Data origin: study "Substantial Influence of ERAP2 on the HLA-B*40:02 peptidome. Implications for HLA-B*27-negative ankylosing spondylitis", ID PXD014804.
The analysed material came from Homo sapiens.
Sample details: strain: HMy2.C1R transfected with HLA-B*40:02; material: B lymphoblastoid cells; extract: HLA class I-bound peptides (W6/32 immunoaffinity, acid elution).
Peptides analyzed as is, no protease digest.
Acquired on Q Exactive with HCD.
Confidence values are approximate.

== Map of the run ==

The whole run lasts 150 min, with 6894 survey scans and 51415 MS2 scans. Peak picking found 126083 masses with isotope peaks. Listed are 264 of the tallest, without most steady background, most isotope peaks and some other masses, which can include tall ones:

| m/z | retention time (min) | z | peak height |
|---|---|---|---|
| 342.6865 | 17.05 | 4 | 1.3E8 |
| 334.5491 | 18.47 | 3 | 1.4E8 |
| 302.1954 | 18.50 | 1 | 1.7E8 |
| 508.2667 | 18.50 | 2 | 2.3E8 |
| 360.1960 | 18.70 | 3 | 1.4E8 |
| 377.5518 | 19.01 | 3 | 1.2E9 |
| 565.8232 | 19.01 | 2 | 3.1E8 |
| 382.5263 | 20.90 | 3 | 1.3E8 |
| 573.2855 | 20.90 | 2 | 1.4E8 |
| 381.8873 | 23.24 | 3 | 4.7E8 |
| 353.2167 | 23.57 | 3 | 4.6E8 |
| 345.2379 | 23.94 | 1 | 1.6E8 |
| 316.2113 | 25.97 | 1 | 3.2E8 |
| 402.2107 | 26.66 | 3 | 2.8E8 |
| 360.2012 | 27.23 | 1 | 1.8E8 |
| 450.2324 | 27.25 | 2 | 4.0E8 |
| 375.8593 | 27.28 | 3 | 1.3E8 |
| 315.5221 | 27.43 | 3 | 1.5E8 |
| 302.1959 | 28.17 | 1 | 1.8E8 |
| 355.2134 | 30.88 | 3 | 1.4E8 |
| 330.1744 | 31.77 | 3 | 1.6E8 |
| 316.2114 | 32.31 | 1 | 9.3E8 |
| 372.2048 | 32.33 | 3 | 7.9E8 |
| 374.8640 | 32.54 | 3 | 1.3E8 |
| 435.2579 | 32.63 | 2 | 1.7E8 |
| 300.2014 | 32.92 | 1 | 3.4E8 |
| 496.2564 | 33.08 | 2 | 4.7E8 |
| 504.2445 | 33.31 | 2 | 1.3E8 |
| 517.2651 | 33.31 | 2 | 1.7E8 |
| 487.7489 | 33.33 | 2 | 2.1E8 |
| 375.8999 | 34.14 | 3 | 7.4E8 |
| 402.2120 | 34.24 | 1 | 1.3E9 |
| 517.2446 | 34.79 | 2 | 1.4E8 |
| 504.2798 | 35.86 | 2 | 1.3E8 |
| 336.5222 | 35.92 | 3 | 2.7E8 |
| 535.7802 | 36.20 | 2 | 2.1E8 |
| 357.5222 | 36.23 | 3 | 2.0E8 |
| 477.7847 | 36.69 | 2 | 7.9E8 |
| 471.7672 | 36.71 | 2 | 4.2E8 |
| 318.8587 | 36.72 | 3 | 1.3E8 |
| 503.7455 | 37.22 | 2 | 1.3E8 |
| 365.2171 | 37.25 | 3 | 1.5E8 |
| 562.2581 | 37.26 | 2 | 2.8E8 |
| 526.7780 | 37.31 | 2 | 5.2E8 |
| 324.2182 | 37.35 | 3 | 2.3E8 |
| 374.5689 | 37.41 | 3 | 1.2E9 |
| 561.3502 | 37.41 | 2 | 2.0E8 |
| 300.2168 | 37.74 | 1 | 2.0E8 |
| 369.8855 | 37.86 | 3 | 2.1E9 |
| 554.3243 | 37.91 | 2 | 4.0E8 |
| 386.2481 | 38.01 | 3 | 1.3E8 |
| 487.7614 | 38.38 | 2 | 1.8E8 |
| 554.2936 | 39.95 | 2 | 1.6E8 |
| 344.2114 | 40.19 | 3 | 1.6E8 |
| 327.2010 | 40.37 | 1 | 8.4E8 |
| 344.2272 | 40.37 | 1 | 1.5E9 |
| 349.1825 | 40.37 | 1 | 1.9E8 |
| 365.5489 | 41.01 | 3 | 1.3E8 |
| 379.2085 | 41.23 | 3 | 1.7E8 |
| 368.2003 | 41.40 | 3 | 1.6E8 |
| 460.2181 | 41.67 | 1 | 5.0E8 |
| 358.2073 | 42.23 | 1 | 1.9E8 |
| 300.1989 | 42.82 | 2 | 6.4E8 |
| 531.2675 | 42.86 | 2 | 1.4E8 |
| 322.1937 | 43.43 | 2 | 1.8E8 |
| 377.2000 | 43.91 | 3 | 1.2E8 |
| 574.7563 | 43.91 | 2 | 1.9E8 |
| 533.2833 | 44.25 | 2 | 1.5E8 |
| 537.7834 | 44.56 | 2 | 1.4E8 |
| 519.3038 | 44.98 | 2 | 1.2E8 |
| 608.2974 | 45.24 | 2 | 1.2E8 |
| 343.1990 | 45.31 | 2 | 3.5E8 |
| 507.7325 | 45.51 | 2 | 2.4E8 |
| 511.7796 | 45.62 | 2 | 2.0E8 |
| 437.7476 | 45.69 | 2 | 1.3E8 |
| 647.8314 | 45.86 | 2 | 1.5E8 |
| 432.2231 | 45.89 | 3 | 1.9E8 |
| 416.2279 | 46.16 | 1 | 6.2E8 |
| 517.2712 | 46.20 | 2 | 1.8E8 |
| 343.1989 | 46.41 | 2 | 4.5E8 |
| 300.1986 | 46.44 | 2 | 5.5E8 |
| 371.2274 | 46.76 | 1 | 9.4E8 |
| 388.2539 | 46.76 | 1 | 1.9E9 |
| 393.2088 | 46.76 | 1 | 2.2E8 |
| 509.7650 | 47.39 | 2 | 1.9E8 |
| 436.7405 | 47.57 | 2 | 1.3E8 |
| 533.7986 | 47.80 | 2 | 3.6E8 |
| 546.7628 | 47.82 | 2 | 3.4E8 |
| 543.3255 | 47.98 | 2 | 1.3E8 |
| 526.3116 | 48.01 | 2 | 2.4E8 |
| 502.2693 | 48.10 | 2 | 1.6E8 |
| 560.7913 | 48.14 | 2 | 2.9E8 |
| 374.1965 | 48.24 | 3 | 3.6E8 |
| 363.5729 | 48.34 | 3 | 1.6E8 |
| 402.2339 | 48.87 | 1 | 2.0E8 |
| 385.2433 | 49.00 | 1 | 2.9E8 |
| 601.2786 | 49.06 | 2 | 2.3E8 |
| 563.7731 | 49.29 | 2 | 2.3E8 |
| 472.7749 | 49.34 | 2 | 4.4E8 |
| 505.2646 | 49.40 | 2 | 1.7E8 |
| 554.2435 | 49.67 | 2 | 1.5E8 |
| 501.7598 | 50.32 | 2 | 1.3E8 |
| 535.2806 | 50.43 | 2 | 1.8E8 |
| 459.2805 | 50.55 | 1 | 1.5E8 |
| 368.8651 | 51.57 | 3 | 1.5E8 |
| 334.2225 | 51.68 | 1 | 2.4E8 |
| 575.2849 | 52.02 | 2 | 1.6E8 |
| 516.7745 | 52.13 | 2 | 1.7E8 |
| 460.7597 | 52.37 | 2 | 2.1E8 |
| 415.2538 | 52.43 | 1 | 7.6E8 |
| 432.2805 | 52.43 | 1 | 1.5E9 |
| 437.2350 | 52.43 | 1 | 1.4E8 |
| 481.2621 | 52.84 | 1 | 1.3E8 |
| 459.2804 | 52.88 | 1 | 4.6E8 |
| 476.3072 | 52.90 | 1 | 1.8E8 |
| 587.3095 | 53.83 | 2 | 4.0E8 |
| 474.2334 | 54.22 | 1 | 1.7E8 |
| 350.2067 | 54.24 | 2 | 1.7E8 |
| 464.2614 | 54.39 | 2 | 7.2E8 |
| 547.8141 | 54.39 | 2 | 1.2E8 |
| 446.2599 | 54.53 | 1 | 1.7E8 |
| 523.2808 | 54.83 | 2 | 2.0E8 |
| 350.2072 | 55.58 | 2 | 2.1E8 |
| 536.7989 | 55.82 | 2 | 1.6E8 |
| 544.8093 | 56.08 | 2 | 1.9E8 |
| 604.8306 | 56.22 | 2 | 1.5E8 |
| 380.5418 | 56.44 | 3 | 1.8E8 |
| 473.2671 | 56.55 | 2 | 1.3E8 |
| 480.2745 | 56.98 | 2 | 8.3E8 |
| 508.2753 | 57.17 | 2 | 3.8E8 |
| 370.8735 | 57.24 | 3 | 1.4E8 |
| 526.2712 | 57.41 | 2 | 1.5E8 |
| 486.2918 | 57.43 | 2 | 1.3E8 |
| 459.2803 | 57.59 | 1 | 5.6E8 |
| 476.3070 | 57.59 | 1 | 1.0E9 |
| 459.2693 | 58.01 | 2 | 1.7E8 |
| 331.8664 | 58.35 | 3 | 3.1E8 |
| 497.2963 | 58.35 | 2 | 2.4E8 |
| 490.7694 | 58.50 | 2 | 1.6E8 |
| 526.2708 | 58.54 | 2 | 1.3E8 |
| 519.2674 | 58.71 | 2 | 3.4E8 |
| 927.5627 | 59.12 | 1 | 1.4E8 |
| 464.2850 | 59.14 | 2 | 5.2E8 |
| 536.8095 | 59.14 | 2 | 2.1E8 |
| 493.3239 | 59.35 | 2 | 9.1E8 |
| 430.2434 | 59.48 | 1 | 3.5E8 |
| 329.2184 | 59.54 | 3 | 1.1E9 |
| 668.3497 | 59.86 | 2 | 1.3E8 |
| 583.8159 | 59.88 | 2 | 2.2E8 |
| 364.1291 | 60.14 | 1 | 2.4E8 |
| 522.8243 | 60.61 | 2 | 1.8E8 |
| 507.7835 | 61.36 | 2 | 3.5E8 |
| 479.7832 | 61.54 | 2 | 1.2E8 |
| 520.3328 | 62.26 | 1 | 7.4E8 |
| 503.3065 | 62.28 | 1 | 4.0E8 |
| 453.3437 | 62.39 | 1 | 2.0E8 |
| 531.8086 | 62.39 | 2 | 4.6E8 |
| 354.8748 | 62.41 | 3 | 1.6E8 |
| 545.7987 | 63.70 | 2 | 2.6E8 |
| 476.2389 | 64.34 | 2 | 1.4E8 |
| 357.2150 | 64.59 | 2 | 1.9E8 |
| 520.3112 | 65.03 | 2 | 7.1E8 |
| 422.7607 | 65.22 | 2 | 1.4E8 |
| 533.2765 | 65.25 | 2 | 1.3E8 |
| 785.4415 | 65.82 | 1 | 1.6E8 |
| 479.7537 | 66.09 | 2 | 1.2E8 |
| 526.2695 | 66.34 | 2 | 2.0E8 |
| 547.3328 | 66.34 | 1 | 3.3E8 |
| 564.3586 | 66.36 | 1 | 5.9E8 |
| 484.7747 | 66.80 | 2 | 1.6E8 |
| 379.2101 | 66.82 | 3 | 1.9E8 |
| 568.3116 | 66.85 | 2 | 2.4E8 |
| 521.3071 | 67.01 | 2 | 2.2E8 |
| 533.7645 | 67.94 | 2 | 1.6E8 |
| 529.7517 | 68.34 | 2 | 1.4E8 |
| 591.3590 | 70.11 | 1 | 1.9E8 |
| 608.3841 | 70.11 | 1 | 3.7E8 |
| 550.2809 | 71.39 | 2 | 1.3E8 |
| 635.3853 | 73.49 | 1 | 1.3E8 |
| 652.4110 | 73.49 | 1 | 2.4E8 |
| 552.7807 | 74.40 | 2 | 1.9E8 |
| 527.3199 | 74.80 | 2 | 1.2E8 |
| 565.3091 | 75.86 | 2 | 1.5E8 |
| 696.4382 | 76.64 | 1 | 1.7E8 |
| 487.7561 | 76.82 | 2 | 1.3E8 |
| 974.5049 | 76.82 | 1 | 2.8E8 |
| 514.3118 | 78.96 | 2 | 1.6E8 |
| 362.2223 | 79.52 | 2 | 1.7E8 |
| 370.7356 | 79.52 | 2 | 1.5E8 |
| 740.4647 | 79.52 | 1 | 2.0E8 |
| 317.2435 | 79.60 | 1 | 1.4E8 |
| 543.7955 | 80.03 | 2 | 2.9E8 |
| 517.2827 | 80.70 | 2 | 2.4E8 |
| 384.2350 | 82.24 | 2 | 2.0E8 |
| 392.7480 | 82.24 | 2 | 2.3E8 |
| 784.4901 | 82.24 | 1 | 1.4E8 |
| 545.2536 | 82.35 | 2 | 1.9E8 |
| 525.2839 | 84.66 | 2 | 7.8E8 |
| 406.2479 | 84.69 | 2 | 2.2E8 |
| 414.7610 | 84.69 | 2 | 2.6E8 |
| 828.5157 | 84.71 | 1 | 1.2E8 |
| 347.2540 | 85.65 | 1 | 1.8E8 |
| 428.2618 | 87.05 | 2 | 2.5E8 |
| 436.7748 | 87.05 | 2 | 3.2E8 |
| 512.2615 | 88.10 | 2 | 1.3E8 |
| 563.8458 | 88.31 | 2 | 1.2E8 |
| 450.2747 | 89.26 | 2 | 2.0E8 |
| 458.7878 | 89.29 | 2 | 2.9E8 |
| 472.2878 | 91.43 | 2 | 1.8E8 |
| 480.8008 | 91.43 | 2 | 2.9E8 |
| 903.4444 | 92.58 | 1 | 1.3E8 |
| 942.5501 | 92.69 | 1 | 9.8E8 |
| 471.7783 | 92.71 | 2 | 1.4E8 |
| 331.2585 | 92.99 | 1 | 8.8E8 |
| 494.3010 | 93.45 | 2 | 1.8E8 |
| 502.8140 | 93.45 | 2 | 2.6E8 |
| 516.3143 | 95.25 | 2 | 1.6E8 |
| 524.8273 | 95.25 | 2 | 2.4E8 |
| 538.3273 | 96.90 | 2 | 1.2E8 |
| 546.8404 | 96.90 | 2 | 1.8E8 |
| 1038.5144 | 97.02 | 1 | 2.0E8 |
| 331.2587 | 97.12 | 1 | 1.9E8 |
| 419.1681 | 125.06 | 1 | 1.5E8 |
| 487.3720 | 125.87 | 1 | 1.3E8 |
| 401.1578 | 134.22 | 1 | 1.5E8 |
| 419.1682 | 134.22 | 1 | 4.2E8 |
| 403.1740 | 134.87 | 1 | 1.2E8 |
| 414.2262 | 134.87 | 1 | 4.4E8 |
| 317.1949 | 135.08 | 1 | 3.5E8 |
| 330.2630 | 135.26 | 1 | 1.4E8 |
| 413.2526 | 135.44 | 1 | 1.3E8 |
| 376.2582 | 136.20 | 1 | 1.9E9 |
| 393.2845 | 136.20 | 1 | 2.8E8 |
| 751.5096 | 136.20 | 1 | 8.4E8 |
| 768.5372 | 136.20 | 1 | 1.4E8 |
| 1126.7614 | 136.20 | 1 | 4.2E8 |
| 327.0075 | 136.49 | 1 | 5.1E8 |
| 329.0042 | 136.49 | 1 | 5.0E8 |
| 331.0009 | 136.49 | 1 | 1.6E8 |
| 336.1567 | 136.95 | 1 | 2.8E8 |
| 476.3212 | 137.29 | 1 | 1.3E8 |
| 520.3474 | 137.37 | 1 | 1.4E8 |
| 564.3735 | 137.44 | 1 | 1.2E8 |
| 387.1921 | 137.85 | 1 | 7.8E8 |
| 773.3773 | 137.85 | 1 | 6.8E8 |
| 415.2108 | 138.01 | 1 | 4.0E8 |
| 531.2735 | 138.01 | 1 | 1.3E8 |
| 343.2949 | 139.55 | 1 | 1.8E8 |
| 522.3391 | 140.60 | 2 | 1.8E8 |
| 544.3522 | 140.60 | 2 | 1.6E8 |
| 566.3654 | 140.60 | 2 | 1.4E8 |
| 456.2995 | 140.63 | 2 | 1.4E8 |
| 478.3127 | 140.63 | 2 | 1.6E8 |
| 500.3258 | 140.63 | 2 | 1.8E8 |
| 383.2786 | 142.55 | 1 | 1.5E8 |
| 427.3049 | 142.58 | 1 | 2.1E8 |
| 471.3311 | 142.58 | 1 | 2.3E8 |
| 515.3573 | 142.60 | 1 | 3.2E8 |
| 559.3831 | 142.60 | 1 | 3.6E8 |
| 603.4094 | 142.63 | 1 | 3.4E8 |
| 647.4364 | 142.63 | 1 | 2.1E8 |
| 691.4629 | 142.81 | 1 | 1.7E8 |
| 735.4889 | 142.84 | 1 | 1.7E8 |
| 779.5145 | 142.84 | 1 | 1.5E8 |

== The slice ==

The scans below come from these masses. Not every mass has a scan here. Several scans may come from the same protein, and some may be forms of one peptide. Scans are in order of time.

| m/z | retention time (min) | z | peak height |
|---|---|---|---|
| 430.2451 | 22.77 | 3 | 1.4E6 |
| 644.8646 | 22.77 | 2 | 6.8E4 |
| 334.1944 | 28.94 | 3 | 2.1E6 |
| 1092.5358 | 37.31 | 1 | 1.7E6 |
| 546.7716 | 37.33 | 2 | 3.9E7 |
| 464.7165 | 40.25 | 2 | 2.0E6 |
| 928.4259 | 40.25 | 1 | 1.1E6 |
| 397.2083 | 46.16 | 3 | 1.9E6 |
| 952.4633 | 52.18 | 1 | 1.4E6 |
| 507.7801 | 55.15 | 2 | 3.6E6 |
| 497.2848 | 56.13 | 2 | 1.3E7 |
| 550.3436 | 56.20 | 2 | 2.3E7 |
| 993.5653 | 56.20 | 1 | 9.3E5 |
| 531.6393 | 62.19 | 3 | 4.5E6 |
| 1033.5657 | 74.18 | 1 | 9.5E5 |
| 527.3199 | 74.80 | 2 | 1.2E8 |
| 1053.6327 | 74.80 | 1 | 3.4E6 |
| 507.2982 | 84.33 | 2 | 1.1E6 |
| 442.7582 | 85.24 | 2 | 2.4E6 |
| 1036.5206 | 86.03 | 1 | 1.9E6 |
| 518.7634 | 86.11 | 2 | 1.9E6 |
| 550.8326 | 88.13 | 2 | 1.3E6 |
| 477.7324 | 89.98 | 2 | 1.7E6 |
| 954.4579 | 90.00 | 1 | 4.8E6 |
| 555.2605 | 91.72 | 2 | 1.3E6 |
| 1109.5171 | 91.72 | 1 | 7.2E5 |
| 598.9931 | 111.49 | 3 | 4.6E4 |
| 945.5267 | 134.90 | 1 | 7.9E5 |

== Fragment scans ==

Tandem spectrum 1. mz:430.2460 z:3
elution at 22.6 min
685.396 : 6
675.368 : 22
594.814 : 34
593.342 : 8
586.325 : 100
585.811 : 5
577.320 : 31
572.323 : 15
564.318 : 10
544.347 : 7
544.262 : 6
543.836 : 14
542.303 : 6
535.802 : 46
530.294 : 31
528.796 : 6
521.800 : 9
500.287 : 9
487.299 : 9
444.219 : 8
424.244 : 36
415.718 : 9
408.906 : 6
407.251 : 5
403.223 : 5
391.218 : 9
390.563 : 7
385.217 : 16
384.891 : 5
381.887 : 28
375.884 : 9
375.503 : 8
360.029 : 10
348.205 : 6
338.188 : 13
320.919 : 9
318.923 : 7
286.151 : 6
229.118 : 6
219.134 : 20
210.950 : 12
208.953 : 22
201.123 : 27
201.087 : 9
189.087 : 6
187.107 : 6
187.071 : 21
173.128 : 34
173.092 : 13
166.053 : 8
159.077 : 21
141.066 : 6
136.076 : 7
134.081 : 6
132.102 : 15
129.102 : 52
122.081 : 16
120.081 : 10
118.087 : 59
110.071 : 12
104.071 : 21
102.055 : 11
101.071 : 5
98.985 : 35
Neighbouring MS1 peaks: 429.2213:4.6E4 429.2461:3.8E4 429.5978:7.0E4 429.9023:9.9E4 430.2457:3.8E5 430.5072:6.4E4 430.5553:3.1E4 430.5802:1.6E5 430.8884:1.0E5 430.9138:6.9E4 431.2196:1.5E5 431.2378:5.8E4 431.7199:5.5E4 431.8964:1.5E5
Sequence: RETGKLKGEATV
Est. probability: 99%
Source protein: RNA-binding protein FUS (FUS, P35637)
Fragment assignments: imm. E at 102.06, y1 at 118.09, y2-18 at 201.12, y2 at 219.13, b2 at 286.15, b7(2+) at 407.25, prec-18(3+) at 424.24, b4 at 444.22, b9(2+) at 500.29, b10(2+) at 535.80, b5 at 572.32, b11-18(2+) at 577.32, b11(2+) at 586.33, b6 at 685.40

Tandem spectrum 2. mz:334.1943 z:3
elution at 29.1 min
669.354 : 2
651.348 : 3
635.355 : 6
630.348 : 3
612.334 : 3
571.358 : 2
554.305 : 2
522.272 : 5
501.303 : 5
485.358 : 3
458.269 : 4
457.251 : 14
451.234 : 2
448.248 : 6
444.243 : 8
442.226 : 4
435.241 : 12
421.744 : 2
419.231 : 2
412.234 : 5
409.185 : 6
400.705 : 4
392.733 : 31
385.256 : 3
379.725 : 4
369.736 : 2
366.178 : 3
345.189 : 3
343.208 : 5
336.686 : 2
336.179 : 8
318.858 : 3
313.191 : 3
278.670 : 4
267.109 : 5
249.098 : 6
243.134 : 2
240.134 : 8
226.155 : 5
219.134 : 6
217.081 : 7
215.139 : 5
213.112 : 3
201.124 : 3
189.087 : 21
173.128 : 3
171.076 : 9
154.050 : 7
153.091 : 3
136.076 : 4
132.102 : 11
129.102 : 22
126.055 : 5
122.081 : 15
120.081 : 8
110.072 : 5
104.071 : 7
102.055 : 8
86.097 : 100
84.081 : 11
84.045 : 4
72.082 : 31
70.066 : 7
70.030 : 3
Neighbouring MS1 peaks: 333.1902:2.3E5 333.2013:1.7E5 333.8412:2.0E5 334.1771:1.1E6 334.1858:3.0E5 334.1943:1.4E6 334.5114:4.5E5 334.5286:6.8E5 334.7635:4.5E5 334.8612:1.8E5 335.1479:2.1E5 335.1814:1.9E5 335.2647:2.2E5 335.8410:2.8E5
Sequence: LEKEGPKSL
Est. probability: 98%
Source protein: Solute carrier family 25 member 33 (SLC25A33, Q9BSK2)
Fragment assignments: imm. P at 70.07, imm. E-18 at 84.05, imm. K-17 at 84.08, imm. L/I at 86.10, imm. E at 102.06, y1 at 132.10, y2-18 at 201.12, a2 at 215.14, y2 at 219.13, b2 at 243.13, y7(2+) at 379.73, b8(2+) at 435.24, y8(2+) at 444.24, y5 at 501.30, y6-18 at 612.33, y6 at 630.35

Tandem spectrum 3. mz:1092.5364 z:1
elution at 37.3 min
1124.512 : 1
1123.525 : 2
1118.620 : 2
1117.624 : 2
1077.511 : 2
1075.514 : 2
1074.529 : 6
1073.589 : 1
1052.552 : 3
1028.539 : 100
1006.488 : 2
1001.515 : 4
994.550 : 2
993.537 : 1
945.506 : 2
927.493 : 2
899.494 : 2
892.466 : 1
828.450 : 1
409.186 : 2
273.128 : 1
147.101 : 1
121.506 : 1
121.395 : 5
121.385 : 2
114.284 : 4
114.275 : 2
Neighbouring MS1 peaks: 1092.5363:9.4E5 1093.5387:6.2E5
Sequence: AEILQESRM[+15.9949]
Est. probability: 90%
Source protein: Tubulin-specific chaperone A (TBCA, O75347)
Fragment assignments: y3 at 409.19, y7 at 892.47, a8 at 899.49, b8 at 927.49, prec-64 at 1028.54, prec-18 at 1074.53, prec-17 at 1075.51

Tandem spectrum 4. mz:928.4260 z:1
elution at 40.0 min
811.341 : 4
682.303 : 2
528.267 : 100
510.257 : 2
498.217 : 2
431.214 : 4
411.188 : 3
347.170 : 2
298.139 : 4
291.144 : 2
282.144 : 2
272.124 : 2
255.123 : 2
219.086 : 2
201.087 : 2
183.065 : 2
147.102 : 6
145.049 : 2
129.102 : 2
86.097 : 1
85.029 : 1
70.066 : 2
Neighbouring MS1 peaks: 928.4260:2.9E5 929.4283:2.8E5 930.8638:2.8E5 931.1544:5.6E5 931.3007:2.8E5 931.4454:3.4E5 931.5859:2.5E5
Sequence: AEAEPPSEV
Est. probability: 99%
Source protein: Exosome complex component RRP45 (EXOSC9, Q06265)
Fragment assignments: imm. P at 70.07, b2 at 201.09, b3 at 272.12, int(PPS) at 282.14, int(AEP) at 298.14, int(EPPS) at 411.19, y4 at 431.21, b5 at 498.22, y5-18 at 510.26, y5 at 528.27, b7 at 682.30, b8 at 811.34

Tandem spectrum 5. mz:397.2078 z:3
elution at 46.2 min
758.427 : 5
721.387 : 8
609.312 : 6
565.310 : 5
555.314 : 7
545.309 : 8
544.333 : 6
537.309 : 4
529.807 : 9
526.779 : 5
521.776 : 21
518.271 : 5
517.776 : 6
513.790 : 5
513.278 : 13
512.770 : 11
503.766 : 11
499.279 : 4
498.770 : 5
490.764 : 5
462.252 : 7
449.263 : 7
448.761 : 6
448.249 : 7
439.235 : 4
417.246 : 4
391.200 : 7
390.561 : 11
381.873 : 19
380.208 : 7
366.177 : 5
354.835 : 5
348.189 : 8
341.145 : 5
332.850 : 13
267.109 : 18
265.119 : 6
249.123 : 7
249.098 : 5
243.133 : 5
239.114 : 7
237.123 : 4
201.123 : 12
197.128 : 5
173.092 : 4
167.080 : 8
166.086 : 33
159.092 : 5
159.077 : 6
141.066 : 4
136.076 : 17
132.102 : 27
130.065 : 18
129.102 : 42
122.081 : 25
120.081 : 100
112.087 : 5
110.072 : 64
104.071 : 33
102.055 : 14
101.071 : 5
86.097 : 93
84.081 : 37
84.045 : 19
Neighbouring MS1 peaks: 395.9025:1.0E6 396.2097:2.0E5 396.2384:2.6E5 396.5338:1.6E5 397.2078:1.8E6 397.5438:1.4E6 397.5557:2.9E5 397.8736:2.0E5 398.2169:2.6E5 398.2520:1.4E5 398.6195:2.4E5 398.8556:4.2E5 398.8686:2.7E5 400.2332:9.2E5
Sequence: HEVSKRWTF
Est. probability: 99%
Source protein: Pre-mRNA-processing factor 39 (PRPF39, Q86UA1)
Fragment assignments: imm. E-18 at 84.05, imm. K-17 at 84.08, imm. E at 102.06, imm. H at 110.07, imm. R-17 at 112.09, imm. F at 120.08, imm. W at 159.09, y1 at 166.09, a2 at 239.11, b2-18 at 249.10, y2-18 at 249.12, b2 at 267.11, b3 at 366.18, b8-18(2+) at 503.77, b8(2+) at 512.77, y8-18(2+) at 517.78, y8-17(2+) at 518.27, y8(2+) at 526.78, y4 at 609.31

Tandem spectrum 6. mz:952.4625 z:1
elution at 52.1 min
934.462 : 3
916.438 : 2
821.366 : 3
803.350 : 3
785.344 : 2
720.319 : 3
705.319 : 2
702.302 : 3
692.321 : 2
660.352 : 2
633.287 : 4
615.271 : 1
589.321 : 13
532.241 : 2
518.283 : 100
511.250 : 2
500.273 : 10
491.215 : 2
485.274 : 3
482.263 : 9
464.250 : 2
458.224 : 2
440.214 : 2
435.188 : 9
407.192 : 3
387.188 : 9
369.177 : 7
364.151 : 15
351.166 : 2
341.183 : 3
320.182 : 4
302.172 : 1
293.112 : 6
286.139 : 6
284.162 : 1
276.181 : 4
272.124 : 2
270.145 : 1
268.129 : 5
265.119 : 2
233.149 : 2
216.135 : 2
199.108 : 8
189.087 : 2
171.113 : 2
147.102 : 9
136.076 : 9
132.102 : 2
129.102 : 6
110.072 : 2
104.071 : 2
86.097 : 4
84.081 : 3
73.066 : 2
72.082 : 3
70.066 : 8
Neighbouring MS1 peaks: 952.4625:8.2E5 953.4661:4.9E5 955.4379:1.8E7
Sequence: YEAAPTSTL
Est. probability: 99%
Source protein: Serine/threonine-protein kinase VRK3 (VRK3, Q8IV63)
Fragment assignments: imm. P at 70.07, imm. L/I at 86.10, y1 at 132.10, imm. Y at 136.08, int(PT-28) at 171.11, int(TS) at 189.09, int(PT) at 199.11, y2 at 233.15, a2 at 265.12, int(PTS-18) at 268.13, int(APT) at 270.15, int(EAA) at 272.12, int(PTS) at 286.14, b2 at 293.11, y3-18 at 302.17, y3 at 320.18, int(AAPT) at 341.18, b3 at 364.15, int(EAAP) at 369.18, int(PTST) at 387.19, a4 at 407.19, b4 at 435.19, y5-18 at 500.27, y5 at 518.28, b5 at 532.24, y6 at 589.32, b6-18 at 615.27, b6 at 633.29, y7 at 660.35, a7 at 692.32, b7-18 at 702.30, b7 at 720.32, b8-18 at 803.35, b8 at 821.37, prec-18 at 934.46

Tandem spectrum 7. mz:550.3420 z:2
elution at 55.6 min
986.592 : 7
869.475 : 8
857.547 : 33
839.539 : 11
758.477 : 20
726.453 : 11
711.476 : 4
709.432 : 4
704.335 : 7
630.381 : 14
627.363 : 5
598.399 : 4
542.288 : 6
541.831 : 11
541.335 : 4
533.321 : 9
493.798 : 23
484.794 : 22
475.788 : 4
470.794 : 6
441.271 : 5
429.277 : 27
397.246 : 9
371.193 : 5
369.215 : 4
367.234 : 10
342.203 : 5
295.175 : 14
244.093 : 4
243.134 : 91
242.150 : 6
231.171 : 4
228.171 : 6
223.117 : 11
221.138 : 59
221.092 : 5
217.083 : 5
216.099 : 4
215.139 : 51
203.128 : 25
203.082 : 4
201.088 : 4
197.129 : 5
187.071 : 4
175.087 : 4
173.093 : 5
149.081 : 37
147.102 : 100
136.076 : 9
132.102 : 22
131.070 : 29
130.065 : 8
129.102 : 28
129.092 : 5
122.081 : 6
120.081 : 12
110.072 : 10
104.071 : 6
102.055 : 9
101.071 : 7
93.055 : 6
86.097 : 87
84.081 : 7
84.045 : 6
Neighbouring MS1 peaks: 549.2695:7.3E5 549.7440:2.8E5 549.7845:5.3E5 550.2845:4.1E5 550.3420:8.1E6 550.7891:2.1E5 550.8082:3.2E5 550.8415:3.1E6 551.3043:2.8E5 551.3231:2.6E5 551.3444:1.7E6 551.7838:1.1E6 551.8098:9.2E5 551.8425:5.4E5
Sequence: LEVKKLQEL
Est. probability: 99%
Source protein: SLAIN motif-containing protein 1 (SLAIN1, Q8ND83)
Fragment assignments: imm. E-18 at 84.05, imm. K-17 at 84.08, imm. L/I at 86.10, imm. Q at 101.07, imm. E at 102.06, y1 at 132.10, a2 at 215.14, int(VK) at 228.17, int(LQ) at 242.15, b2 at 243.13, b3 at 342.20, y3-18 at 371.19, y7(2+) at 429.28, b8-18(2+) at 475.79, b8(2+) at 484.79, y8(2+) at 493.80, prec-18(2+) at 541.34, prec-17(2+) at 541.83, b5 at 598.40, y5 at 630.38, b6 at 711.48, y6 at 758.48, b7 at 839.54, y7 at 857.55, y8 at 986.59

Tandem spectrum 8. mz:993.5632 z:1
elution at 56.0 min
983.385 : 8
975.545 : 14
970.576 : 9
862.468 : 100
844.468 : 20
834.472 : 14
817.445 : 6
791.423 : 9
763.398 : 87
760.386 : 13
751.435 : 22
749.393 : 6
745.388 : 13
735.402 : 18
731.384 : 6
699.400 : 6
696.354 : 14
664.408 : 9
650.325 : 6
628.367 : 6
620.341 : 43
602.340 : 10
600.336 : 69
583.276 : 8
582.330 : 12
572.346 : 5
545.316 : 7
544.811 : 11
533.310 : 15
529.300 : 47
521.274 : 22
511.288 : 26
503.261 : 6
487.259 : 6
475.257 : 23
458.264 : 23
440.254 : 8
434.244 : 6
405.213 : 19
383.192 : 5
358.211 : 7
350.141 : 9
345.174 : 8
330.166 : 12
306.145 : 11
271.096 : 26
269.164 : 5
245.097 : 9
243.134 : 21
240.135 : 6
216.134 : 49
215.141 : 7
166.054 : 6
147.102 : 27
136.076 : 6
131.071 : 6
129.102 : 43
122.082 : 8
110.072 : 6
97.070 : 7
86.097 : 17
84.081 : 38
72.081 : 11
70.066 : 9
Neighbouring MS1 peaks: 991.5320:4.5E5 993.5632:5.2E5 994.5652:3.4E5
Sequence: IESKAAYVL
Est. probability: 99%
Source protein: Ubiquitin carboxyl-terminal hydrolase 11 (USP11, P51784)
Fragment assignments: imm. V at 72.08, imm. K-17 at 84.08, imm. L/I at 86.10, imm. Y at 136.08, a2 at 215.14, int(SK) at 216.13, b2 at 243.13, int(AAY) at 306.15, b3 at 330.17, int(SKAA) at 358.21, int(AAYV) at 405.21, int(KAAY) at 434.24, b4-18 at 440.25, b4 at 458.26, b5-18 at 511.29, b5 at 529.30, b6-18 at 582.33, b6 at 600.34, y6 at 664.41, a7 at 735.40, b7-18 at 745.39, y7 at 751.44, b7 at 763.40, a8 at 834.47, b8 at 862.47, prec-18 at 975.55

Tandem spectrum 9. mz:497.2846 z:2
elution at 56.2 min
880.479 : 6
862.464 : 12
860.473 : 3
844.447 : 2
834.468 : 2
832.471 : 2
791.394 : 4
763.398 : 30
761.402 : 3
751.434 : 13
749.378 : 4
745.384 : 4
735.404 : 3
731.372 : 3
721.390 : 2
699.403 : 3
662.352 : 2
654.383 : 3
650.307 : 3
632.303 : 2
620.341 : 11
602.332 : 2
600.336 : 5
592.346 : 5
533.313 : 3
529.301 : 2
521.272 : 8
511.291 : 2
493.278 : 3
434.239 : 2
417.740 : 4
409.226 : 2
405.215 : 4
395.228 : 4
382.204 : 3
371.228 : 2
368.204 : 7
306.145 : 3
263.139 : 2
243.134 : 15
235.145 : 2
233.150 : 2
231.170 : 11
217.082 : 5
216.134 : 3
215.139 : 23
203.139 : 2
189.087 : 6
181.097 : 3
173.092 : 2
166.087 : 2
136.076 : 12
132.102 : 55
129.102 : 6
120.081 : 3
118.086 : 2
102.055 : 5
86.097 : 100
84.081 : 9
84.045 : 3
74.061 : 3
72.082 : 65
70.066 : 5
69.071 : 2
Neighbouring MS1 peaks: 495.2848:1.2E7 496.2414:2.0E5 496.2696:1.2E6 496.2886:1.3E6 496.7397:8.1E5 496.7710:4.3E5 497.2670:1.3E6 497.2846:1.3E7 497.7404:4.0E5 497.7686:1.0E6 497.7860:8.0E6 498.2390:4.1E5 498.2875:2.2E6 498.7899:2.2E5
The same neutral mass as scan 8, in a different charge state and at about the same time. Recurring here: scan 8's b2, b5, b6, b7, b8 and y7.
Sequence: IESKAAYVL
Est. probability: 99%
Source protein: Ubiquitin carboxyl-terminal hydrolase 11 (USP11, P51784)
Fragment assignments: imm. V at 72.08, imm. E-18 at 84.05, imm. K-17 at 84.08, imm. L/I at 86.10, imm. E at 102.06, y1 at 132.10, imm. Y at 136.08, int(ES-28) at 189.09, a2 at 215.14, int(SK) at 216.13, int(ES) at 217.08, y2 at 231.17, int(YV-28) at 235.15, b2 at 243.13, int(YV) at 263.14, int(AAY) at 306.15, b7(2+) at 382.20, int(AAYV) at 405.22, int(KAAY) at 434.24, b5-18 at 511.29, b5 at 529.30, b6 at 600.34, a7 at 735.40, b7-18 at 745.38, y7 at 751.43, b7 at 763.40, a8 at 834.47, b8 at 862.46, y8 at 880.48

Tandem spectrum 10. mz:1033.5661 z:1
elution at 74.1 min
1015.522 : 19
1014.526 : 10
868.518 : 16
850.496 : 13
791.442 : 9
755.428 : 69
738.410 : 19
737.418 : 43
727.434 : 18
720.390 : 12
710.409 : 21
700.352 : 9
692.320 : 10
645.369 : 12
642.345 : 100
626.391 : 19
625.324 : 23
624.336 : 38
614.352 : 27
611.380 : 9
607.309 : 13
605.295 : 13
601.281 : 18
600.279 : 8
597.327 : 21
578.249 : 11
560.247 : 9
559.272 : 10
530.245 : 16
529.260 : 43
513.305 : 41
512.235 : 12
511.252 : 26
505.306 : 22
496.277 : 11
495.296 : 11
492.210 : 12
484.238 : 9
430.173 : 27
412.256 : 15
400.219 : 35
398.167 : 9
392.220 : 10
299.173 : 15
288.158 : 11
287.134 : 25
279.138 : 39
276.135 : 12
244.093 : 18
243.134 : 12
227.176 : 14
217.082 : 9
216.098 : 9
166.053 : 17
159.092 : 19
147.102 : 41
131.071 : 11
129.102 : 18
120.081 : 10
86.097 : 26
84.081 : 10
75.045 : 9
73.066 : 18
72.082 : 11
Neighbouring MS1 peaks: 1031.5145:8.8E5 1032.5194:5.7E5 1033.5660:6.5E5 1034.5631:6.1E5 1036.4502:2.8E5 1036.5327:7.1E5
Sequence: LETGQLIIM[+15.9949]
Est. probability: 90%
Source protein: Ubiquitin carboxyl-terminal hydrolase 11 (USP11, P51784)
Fragment assignments: imm. L/I at 86.10, y1 at 166.05, int(LI) at 227.18, b2 at 243.13, y2 at 279.14, int(TGQ) at 287.13, int(GQL) at 299.17, y3 at 392.22, int(TGQL) at 400.22, int(GQLI) at 412.26, y4 at 505.31, b5-18 at 511.25, b5-17 at 512.24, b5 at 529.26, a6 at 614.35, b6-18 at 624.34, b6-17 at 625.32, y6-64 at 626.39, b6 at 642.35, a7 at 727.43, b7-18 at 737.42, b7-17 at 738.41, b7 at 755.43, y7 at 791.44, b8-18 at 850.50, b8 at 868.52

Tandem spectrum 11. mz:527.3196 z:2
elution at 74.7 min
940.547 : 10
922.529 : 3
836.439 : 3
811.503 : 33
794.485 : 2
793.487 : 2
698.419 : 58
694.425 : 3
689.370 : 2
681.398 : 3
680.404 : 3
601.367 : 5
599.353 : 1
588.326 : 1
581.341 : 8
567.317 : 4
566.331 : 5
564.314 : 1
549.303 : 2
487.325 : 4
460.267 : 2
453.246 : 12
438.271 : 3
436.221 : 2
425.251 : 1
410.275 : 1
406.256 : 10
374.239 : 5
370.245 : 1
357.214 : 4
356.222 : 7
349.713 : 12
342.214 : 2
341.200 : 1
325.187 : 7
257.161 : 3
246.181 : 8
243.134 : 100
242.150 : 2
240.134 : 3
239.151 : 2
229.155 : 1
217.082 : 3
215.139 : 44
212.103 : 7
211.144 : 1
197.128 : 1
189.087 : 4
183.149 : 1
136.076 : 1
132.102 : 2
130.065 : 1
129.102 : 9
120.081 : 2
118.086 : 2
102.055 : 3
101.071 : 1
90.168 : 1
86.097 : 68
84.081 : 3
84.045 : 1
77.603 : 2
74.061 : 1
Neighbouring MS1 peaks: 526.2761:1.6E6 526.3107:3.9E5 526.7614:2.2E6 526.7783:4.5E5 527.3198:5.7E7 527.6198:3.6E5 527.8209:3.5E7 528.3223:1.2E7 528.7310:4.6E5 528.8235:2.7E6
Sequence: IELPNIQKV
Est. probability: 99%
Source protein: Ubiquitin carboxyl-terminal hydrolase 11 (USP11, P51784)
Fragment assignments: imm. E-18 at 84.05, imm. K-17 at 84.08, imm. L/I at 86.10, imm. Q at 101.07, imm. E at 102.06, y1 at 118.09, int(LP-28) at 183.15, int(LP) at 211.14, int(PN) at 212.10, a2 at 215.14, y2-17 at 229.16, int(IQ) at 242.15, b2 at 243.13, y2 at 246.18, int(QK) at 257.16, int(LPN) at 325.19, y6-17(2+) at 341.20, y6(2+) at 349.71, b3 at 356.22, y3-17 at 357.21, int(IQK) at 370.25, y3 at 374.24, y7(2+) at 406.26, int(LPNI) at 438.27, int(PNIQ) at 453.25, b8-17(2+) at 460.27, y4 at 487.33, b5-18 at 549.30, b5 at 567.32, int(PNIQK) at 581.34, y5 at 601.37, b6 at 680.40, y6-17 at 681.40, y6 at 698.42, y7-17 at 794.49, y7 at 811.50, y8-18 at 922.53, y8 at 940.55

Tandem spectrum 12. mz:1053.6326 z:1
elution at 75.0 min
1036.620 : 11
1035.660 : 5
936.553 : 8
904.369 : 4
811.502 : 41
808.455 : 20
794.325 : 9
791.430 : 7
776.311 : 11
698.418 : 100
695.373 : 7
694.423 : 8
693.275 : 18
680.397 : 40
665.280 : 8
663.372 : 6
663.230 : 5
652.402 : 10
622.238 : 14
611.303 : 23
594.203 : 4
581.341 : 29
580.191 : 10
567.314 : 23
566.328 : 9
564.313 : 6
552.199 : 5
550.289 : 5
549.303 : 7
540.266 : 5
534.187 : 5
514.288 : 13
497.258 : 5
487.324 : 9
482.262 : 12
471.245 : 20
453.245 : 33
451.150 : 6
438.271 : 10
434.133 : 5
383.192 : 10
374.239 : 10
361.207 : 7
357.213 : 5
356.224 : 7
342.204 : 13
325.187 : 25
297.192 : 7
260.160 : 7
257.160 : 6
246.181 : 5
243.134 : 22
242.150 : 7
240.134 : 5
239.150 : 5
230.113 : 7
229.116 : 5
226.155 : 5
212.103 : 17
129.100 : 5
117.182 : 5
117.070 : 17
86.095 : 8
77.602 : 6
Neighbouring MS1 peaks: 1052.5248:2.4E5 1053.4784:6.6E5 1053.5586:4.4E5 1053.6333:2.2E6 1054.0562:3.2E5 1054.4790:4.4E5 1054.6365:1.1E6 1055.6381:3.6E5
The same neutral mass as scan 11, at another charge and at about the same time. Recurring here: that scan's b2, b5, b6, y2, y3, y4, y6 and y7.
Sequence: IELPNIQKV
Est. probability: 99%
Source protein: Ubiquitin carboxyl-terminal hydrolase 11 (USP11, P51784)
Fragment assignments: imm. L/I at 86.10, int(PN) at 212.10, int(IQ) at 242.15, b2 at 243.13, y2 at 246.18, int(QK) at 257.16, int(LPN) at 325.19, y3 at 374.24, int(LPNI) at 438.27, int(PNIQ) at 453.25, y4 at 487.32, b5-18 at 549.30, b5-17 at 550.29, b5 at 567.31, int(PNIQK) at 581.34, a6 at 652.40, b6-17 at 663.37, b6 at 680.40, y6 at 698.42, b7-17 at 791.43, b7 at 808.46, y7 at 811.50, b8 at 936.55

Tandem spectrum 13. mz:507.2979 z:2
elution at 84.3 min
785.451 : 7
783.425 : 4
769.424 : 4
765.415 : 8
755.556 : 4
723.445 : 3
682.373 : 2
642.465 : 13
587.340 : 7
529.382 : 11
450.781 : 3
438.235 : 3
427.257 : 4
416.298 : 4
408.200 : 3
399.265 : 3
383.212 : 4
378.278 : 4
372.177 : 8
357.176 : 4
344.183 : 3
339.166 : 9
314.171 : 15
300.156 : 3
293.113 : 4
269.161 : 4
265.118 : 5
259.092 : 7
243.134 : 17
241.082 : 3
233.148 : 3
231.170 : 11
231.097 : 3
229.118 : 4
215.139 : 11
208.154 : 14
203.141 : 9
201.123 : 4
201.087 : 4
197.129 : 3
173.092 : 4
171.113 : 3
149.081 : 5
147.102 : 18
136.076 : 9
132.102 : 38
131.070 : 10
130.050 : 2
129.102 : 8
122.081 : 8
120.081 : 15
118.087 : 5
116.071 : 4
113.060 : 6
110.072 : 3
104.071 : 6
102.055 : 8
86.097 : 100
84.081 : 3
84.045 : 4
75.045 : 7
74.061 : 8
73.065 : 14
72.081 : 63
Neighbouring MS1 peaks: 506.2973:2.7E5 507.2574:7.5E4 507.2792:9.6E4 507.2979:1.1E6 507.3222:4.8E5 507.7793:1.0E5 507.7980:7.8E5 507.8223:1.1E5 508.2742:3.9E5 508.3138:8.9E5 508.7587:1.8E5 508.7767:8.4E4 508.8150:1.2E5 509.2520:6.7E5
Sequence: LEALPTGTVL
Est. probability: 98%
Source protein: Serine/threonine-protein kinase VRK3 (VRK3, Q8IV63)
Fragment assignments: imm. V at 72.08, imm. T at 74.06, imm. E-18 at 84.05, imm. L/I at 86.10, imm. E at 102.06, y1 at 132.10, int(EA-28) at 173.09, int(EA) at 201.09, int(TV) at 201.12, a2 at 215.14, y2 at 231.17, b2 at 243.13, b3 at 314.17, int(PTGT) at 357.18, b4 at 427.26, y6 at 587.34, b7 at 682.37, b8-18 at 765.42, b8 at 783.43

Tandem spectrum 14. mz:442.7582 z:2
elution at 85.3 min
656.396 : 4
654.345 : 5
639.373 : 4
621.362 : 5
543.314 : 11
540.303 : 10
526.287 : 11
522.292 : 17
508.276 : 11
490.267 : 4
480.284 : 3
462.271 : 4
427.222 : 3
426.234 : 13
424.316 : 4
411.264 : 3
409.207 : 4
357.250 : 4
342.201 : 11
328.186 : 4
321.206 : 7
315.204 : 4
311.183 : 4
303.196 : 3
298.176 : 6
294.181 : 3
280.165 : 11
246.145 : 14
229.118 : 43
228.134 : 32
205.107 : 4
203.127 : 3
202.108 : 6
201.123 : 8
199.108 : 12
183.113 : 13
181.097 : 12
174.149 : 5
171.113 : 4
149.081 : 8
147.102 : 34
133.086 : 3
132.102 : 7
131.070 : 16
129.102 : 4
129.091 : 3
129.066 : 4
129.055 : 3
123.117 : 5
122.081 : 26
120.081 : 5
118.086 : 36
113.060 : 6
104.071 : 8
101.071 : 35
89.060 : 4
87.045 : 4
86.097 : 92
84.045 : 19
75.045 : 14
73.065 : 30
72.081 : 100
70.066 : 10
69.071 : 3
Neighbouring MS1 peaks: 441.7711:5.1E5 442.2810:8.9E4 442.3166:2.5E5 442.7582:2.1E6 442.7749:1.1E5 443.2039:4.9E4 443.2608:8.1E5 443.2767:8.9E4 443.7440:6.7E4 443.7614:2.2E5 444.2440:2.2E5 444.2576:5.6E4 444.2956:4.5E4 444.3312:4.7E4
Sequence: LDIPTVQV
Est. probability: 98%
Source protein: Probable ATP-dependent RNA helicase DDX49 (DDX49, Q9Y6V7)
Fragment assignments: imm. P at 70.07, imm. V at 72.08, imm. Q-17 at 84.05, imm. L/I at 86.10, imm. Q at 101.07, y1 at 118.09, int(PT-28) at 171.11, int(PT-18) at 181.10, int(PT) at 199.11, a2 at 201.12, y2-18 at 228.13, b2 at 229.12, y2 at 246.15, int(PTV-18) at 280.17, int(PTV) at 298.18, y3-17 at 328.19, b3 at 342.20, int(PTVQ) at 426.23, int(DIPT) at 427.22, b5-18 at 522.29, y5-17 at 526.29, b5 at 540.30, y5 at 543.31, b6-18 at 621.36, b6 at 639.37, y6 at 656.40

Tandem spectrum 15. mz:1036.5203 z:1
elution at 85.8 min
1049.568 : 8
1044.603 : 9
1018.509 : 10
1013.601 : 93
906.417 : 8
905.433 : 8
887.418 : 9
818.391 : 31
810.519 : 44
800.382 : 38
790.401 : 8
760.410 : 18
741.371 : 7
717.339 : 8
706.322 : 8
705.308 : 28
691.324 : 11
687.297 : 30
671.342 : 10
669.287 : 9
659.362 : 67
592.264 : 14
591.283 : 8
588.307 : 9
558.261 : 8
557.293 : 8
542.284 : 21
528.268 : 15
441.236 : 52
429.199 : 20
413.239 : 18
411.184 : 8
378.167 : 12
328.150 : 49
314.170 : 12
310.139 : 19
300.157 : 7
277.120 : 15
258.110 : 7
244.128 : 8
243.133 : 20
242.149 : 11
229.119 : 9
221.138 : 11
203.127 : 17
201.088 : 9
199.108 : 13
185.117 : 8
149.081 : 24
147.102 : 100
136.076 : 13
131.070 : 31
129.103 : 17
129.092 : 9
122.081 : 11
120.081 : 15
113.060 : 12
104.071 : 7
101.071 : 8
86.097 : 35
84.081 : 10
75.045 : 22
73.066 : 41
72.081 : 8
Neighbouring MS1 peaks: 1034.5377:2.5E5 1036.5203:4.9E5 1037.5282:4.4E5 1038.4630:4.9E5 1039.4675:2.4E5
Sequence: FETPTEISL
Est. probability: 99%
Source protein: Calcium/calmodulin-dependent protein kinase type IV (CAMK4, Q16566)
Fragment assignments: imm. L/I at 86.10, imm. F at 120.08, b2 at 277.12, int(TPT) at 300.16, int(ETP-18) at 310.14, int(ETP) at 328.15, b3 at 378.17, int(ETPT) at 429.20, int(PTEI) at 441.24, int(PTEIS) at 528.27, b5-18 at 558.26, y6 at 659.36, b6-18 at 687.30, b6 at 705.31, y7 at 760.41, a7 at 790.40, b7-18 at 800.38, b7 at 818.39, b8-18 at 887.42, b8 at 905.43, prec-18 at 1018.51

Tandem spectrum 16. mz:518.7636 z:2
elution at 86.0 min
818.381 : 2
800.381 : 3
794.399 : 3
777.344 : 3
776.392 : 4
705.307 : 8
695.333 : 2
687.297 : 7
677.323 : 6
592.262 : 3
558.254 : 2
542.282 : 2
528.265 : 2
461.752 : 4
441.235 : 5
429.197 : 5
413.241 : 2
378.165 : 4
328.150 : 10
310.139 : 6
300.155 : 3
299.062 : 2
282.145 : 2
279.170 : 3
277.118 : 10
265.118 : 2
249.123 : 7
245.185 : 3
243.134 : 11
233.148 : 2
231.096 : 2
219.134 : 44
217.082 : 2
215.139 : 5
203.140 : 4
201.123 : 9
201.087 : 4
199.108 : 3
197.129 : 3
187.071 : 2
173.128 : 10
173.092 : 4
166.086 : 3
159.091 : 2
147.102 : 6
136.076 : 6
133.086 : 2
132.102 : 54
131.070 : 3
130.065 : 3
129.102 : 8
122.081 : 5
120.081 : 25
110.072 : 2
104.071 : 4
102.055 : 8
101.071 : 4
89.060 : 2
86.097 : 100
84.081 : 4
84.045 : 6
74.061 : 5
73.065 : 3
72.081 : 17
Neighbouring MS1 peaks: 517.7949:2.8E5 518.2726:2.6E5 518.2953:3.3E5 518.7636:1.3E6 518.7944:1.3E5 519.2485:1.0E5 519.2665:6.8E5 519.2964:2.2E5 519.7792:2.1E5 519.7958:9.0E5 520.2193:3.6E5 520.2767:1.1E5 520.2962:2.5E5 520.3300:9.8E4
The same neutral mass as scan 15, at another charge and at about the same time. Recurring here: that scan's b2, b3 and b6.
Sequence: FETPTEISL
Est. probability: 99%
Source protein: Calcium/calmodulin-dependent protein kinase type IV (CAMK4, Q16566)
Fragment assignments: imm. T at 74.06, imm. E-18 at 84.05, imm. L/I at 86.10, imm. E at 102.06, imm. F at 120.08, y1 at 132.10, int(TP) at 199.11, y2-18 at 201.12, int(EI-28) at 215.14, y2 at 219.13, int(ET) at 231.10, int(EI) at 243.13, a2 at 249.12, b2 at 277.12, int(TPT-18) at 282.15, int(TPT) at 300.16, int(ETP-18) at 310.14, int(ETP) at 328.15, b3 at 378.17, int(ETPT) at 429.20, int(PTEI) at 441.24, int(PTEIS) at 528.27, b5-18 at 558.25, b6-18 at 687.30, b6 at 705.31, b7-18 at 800.38

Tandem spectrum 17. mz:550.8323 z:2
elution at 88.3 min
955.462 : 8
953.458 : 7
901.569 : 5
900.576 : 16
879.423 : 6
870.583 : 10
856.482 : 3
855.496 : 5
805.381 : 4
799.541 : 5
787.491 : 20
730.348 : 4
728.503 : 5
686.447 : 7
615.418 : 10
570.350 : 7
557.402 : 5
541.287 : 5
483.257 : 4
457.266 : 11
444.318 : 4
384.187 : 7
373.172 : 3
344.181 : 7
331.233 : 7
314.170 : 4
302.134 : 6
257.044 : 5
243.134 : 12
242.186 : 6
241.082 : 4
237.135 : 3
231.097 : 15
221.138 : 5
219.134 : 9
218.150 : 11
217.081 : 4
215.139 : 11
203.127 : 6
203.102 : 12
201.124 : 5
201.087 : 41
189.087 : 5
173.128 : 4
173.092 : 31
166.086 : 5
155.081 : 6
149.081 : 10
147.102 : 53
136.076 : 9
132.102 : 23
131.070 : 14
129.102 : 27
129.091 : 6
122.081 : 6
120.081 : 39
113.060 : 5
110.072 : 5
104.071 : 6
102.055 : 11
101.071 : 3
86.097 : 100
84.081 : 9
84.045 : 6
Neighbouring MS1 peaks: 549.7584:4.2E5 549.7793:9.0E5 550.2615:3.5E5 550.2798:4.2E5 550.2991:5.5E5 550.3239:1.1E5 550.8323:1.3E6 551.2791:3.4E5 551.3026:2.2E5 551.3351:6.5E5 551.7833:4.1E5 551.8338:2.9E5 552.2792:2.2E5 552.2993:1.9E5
Sequence: AEITELILKA
Est. probability: 99%
Source protein: Exosome complex component RRP45 (EXOSC9, Q06265)
Fragment assignments: imm. E-18 at 84.05, imm. K-17 at 84.08, imm. L/I at 86.10, imm. E at 102.06, a2 at 173.09, b2 at 201.09, y2-17 at 201.12, y2 at 218.15, b3 at 314.17, y3 at 331.23, int(EIT) at 344.18, y4 at 444.32, int(ITEL) at 457.27, y5 at 557.40, y6 at 686.45, y7 at 787.49, y8 at 900.58

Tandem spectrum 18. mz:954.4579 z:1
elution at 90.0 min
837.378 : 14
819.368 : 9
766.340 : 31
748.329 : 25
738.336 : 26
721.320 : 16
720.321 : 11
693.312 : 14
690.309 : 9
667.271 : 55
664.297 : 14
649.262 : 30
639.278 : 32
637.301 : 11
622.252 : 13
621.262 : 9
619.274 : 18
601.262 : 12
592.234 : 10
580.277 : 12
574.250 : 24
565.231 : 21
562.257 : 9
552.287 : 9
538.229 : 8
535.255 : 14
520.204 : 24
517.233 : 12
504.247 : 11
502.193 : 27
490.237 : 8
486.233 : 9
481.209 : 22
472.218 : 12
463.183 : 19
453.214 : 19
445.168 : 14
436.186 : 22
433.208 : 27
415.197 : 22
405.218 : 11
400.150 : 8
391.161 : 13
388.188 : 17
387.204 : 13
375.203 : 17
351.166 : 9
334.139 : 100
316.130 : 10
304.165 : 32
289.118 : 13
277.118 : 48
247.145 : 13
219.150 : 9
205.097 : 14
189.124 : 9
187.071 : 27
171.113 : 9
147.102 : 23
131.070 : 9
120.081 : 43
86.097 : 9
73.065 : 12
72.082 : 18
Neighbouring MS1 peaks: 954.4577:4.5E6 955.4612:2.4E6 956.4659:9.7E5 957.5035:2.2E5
Sequence: GEFEGFVAV
Est. probability: 99%
Source protein: Dipeptidyl peptidase 3 (DPP3, Q9NY33)
Fragment assignments: imm. V at 72.08, imm. F at 120.08, y2-18 at 171.11, b2 at 187.07, y2 at 189.12, int(GFV) at 304.17, b3 at 334.14, int(GFVA) at 375.20, int(EGFV) at 433.21, b4-18 at 445.17, b4 at 463.18, int(FEGF) at 481.21, b5-18 at 502.19, b5 at 520.20, a6 at 639.28, b6-18 at 649.26, b6 at 667.27, b7-18 at 748.33, b7 at 766.34, b8-18 at 819.37, b8 at 837.38

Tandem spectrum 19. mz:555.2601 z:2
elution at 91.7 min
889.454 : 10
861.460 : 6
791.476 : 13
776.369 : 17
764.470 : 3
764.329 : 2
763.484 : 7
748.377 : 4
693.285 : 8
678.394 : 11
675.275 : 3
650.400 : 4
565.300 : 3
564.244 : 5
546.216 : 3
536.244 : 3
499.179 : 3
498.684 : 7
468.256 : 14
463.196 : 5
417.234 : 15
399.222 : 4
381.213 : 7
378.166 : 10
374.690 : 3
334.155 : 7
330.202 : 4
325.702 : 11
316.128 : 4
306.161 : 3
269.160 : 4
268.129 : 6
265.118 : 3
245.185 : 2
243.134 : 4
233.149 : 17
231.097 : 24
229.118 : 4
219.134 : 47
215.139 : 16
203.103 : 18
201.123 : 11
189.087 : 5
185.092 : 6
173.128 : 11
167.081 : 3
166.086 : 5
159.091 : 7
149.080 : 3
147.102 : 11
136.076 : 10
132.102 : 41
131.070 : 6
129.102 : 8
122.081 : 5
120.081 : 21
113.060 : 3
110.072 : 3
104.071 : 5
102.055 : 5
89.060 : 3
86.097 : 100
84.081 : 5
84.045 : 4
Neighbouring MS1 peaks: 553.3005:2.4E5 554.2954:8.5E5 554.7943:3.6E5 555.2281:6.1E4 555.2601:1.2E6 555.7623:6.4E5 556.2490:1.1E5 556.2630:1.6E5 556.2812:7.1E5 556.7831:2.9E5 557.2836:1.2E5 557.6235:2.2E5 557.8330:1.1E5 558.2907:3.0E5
Sequence: TEFWEPSTL
Est. probability: 99%
Source protein: Nuclear exosome regulator NRDE2 (NRDE2, Q9H7Z3)
Fragment assignments: imm. E-18 at 84.05, imm. L/I at 86.10, imm. E at 102.06, imm. F at 120.08, y1 at 132.10, imm. W at 159.09, int(PS-18) at 167.08, int(PS) at 185.09, int(ST) at 189.09, a2 at 203.10, y2-18 at 215.14, b2 at 231.10, y2 at 233.15, int(FW-28) at 306.16, int(WE) at 316.13, int(FW) at 334.16, b3 at 378.17, y4-18 at 399.22, y4 at 417.23, int(EFW) at 463.20, b4 at 564.24, b5-18 at 675.28, b5 at 693.29

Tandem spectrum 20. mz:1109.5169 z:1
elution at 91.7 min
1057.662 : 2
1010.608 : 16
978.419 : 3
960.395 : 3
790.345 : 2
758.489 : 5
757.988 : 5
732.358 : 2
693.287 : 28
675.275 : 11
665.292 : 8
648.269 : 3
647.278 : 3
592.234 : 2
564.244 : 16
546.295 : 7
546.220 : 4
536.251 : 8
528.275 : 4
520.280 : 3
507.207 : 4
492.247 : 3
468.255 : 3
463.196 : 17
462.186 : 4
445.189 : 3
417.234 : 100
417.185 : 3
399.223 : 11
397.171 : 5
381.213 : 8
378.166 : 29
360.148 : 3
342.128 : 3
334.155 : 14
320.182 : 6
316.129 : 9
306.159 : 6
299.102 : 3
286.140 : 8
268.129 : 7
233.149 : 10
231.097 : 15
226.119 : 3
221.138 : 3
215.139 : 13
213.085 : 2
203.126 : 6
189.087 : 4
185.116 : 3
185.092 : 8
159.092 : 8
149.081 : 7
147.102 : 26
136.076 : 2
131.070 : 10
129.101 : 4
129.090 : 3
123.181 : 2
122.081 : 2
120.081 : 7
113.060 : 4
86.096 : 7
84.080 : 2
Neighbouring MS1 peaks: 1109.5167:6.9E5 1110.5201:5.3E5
The same neutral mass as scan 19, at another charge and at about the same time. Recurring here: that scan's b2, b3, b4, b5, y2 and y4.
Sequence: TEFWEPSTL
Est. probability: 99%
Source protein: Nuclear exosome regulator NRDE2 (NRDE2, Q9H7Z3)
Fragment assignments: imm. L/I at 86.10, imm. F at 120.08, imm. W at 159.09, int(PS) at 185.09, int(ST) at 189.09, y2-18 at 215.14, b2 at 231.10, y2 at 233.15, int(PST-18) at 268.13, int(PST) at 286.14, int(FW-28) at 306.16, int(WE) at 316.13, y3 at 320.18, int(FW) at 334.16, b3 at 378.17, y4-18 at 399.22, y4 at 417.23, int(EFW-18) at 445.19, int(EFW) at 463.20, a4 at 536.25, b4 at 564.24, a5 at 665.29, b5-18 at 675.28, b5 at 693.29, y6 at 732.36, b6 at 790.35, b8 at 978.42

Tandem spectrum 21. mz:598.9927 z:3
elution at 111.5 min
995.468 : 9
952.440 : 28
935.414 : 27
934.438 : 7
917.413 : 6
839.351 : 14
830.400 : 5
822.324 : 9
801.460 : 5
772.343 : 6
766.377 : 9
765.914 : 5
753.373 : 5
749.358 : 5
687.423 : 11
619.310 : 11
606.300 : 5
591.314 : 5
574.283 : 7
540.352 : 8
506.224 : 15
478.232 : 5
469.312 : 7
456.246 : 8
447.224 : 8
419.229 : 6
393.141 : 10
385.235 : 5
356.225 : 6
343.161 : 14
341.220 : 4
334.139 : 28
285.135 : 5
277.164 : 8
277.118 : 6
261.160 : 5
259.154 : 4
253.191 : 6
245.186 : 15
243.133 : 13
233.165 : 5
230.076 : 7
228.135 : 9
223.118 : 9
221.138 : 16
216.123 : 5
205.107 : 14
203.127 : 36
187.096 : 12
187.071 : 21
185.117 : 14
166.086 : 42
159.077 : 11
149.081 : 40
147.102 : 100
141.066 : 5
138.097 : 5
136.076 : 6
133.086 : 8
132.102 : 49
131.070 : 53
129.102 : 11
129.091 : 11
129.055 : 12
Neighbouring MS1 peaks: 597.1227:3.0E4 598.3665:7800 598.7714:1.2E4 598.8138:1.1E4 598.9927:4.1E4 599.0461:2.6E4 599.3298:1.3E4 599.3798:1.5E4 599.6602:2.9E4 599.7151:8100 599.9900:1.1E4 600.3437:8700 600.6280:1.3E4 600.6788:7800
Sequence: LNKLAFLNQFHFGVF
Est. probability: 90%
Source protein: V-type proton ATPase subunit d 1 (ATP6V0D1, P61421)
Fragment assignments: y1 at 166.09, b2 at 228.14, b3 at 356.23, b4 at 469.31, b5 at 540.35, y5 at 606.30, b6 at 687.42, y6 at 753.37, b13(2+) at 765.91, y8 at 995.47

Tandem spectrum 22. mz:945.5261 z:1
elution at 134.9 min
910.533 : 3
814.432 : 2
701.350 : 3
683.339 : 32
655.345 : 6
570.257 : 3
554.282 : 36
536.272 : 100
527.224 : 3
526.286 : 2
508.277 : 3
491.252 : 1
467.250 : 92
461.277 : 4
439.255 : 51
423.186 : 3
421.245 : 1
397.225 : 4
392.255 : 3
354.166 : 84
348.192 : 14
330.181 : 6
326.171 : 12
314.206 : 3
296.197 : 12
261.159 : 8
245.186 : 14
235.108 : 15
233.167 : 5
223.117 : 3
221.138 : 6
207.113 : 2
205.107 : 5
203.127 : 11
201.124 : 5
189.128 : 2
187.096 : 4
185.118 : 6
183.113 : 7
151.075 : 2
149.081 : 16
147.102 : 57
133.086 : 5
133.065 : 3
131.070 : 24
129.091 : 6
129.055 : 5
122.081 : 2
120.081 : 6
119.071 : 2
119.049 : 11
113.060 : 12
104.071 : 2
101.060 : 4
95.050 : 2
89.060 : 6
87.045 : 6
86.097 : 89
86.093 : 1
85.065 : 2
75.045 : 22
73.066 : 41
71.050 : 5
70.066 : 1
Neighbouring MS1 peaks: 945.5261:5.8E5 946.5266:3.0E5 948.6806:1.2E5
Sequence: [-17.0265]-QELLSFLL
Est. probability: 99%
Source protein: Ubiquitin carboxyl-terminal hydrolase 11 (USP11, P51784)
Fragment assignments: imm. L/I at 86.10, imm. F at 120.08, int(LS-18) at 183.11, int(LS) at 201.12, int(SF-28) at 207.11, int(FL-28) at 233.17, int(SF) at 235.11, y2 at 245.19, int(FL) at 261.16, int(LLS-18) at 296.20, int(LLS) at 314.21, a3 at 326.17, int(LSF-18) at 330.18, int(LSF) at 348.19, b3 at 354.17, y3 at 392.26, a4 at 439.26, y4-18 at 461.28, b4 at 467.25, a5 at 526.29, b5-18 at 536.27, b5 at 554.28, b6-18 at 683.34, b6 at 701.35, b7 at 814.43

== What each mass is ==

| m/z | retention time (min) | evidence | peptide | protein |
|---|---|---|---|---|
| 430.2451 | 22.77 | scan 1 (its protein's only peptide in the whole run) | RETGKLKGEATV | FUS (rests on one peptide) |
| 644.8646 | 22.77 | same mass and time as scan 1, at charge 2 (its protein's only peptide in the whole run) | RETGKLKGEATV | FUS (rests on one peptide) |
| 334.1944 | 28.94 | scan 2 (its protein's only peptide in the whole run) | LEKEGPKSL | SLC25A33 (rests on one peptide) |
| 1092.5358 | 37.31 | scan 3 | AEILQESRM[+15.9949] | TBCA |
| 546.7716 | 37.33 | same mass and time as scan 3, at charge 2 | AEILQESRM[+15.9949] | TBCA |
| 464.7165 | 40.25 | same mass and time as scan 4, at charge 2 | AEAEPPSEV | EXOSC9 |
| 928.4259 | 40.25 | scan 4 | AEAEPPSEV | EXOSC9 |
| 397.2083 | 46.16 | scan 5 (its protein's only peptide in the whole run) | HEVSKRWTF | PRPF39 (rests on one peptide) |
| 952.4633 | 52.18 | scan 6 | YEAAPTSTL | VRK3 |
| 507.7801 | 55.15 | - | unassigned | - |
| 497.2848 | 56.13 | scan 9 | IESKAAYVL | USP11 |
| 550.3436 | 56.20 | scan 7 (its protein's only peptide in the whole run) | LEVKKLQEL | SLAIN1 (rests on one peptide) |
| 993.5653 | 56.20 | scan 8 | IESKAAYVL | USP11 |
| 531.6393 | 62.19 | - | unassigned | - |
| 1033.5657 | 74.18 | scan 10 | LETGQLIIM[+15.9949] | USP11 |
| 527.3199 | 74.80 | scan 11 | IELPNIQKV | USP11 |
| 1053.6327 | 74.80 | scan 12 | IELPNIQKV | USP11 |
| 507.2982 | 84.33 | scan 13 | LEALPTGTVL | VRK3 |
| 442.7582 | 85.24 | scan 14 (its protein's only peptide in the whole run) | LDIPTVQV | DDX49 (rests on one peptide) |
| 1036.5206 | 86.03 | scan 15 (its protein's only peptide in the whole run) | FETPTEISL | CAMK4 (rests on one peptide) |
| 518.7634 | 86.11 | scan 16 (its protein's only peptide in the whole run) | FETPTEISL | CAMK4 (rests on one peptide) |
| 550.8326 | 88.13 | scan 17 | AEITELILKA | EXOSC9 |
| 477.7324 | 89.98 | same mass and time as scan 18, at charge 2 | GEFEGFVAV | DPP3 |
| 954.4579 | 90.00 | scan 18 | GEFEGFVAV | DPP3 |
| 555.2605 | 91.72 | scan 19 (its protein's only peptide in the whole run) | TEFWEPSTL | NRDE2 (rests on one peptide) |
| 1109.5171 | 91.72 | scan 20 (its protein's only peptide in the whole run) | TEFWEPSTL | NRDE2 (rests on one peptide) |
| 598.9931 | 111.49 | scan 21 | LNKLAFLNQFHFGVF | ATP6V0D1 |
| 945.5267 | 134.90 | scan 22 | [-17.0265]-QELLSFLL | USP11 |

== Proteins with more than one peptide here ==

- Scans 4 and 17: 2 peptides of Exosome complex component RRP45 (EXOSC9, Q06265). These scans cover residues 259-268 and 317-325 of its 439 residues.
- Scans 6 and 13: 2 peptides of Serine/threonine-protein kinase VRK3 (VRK3, Q8IV63). These scans cover residues 149-158 and 181-189 of its 474 residues.
- Scans 8, 9, 10, 11, 12 and 22: 4 peptides of Ubiquitin carboxyl-terminal hydrolase 11 (USP11, P51784). These scans cover residues 184-192, 266-274, 402-409 and 917-925 of its 963 residues.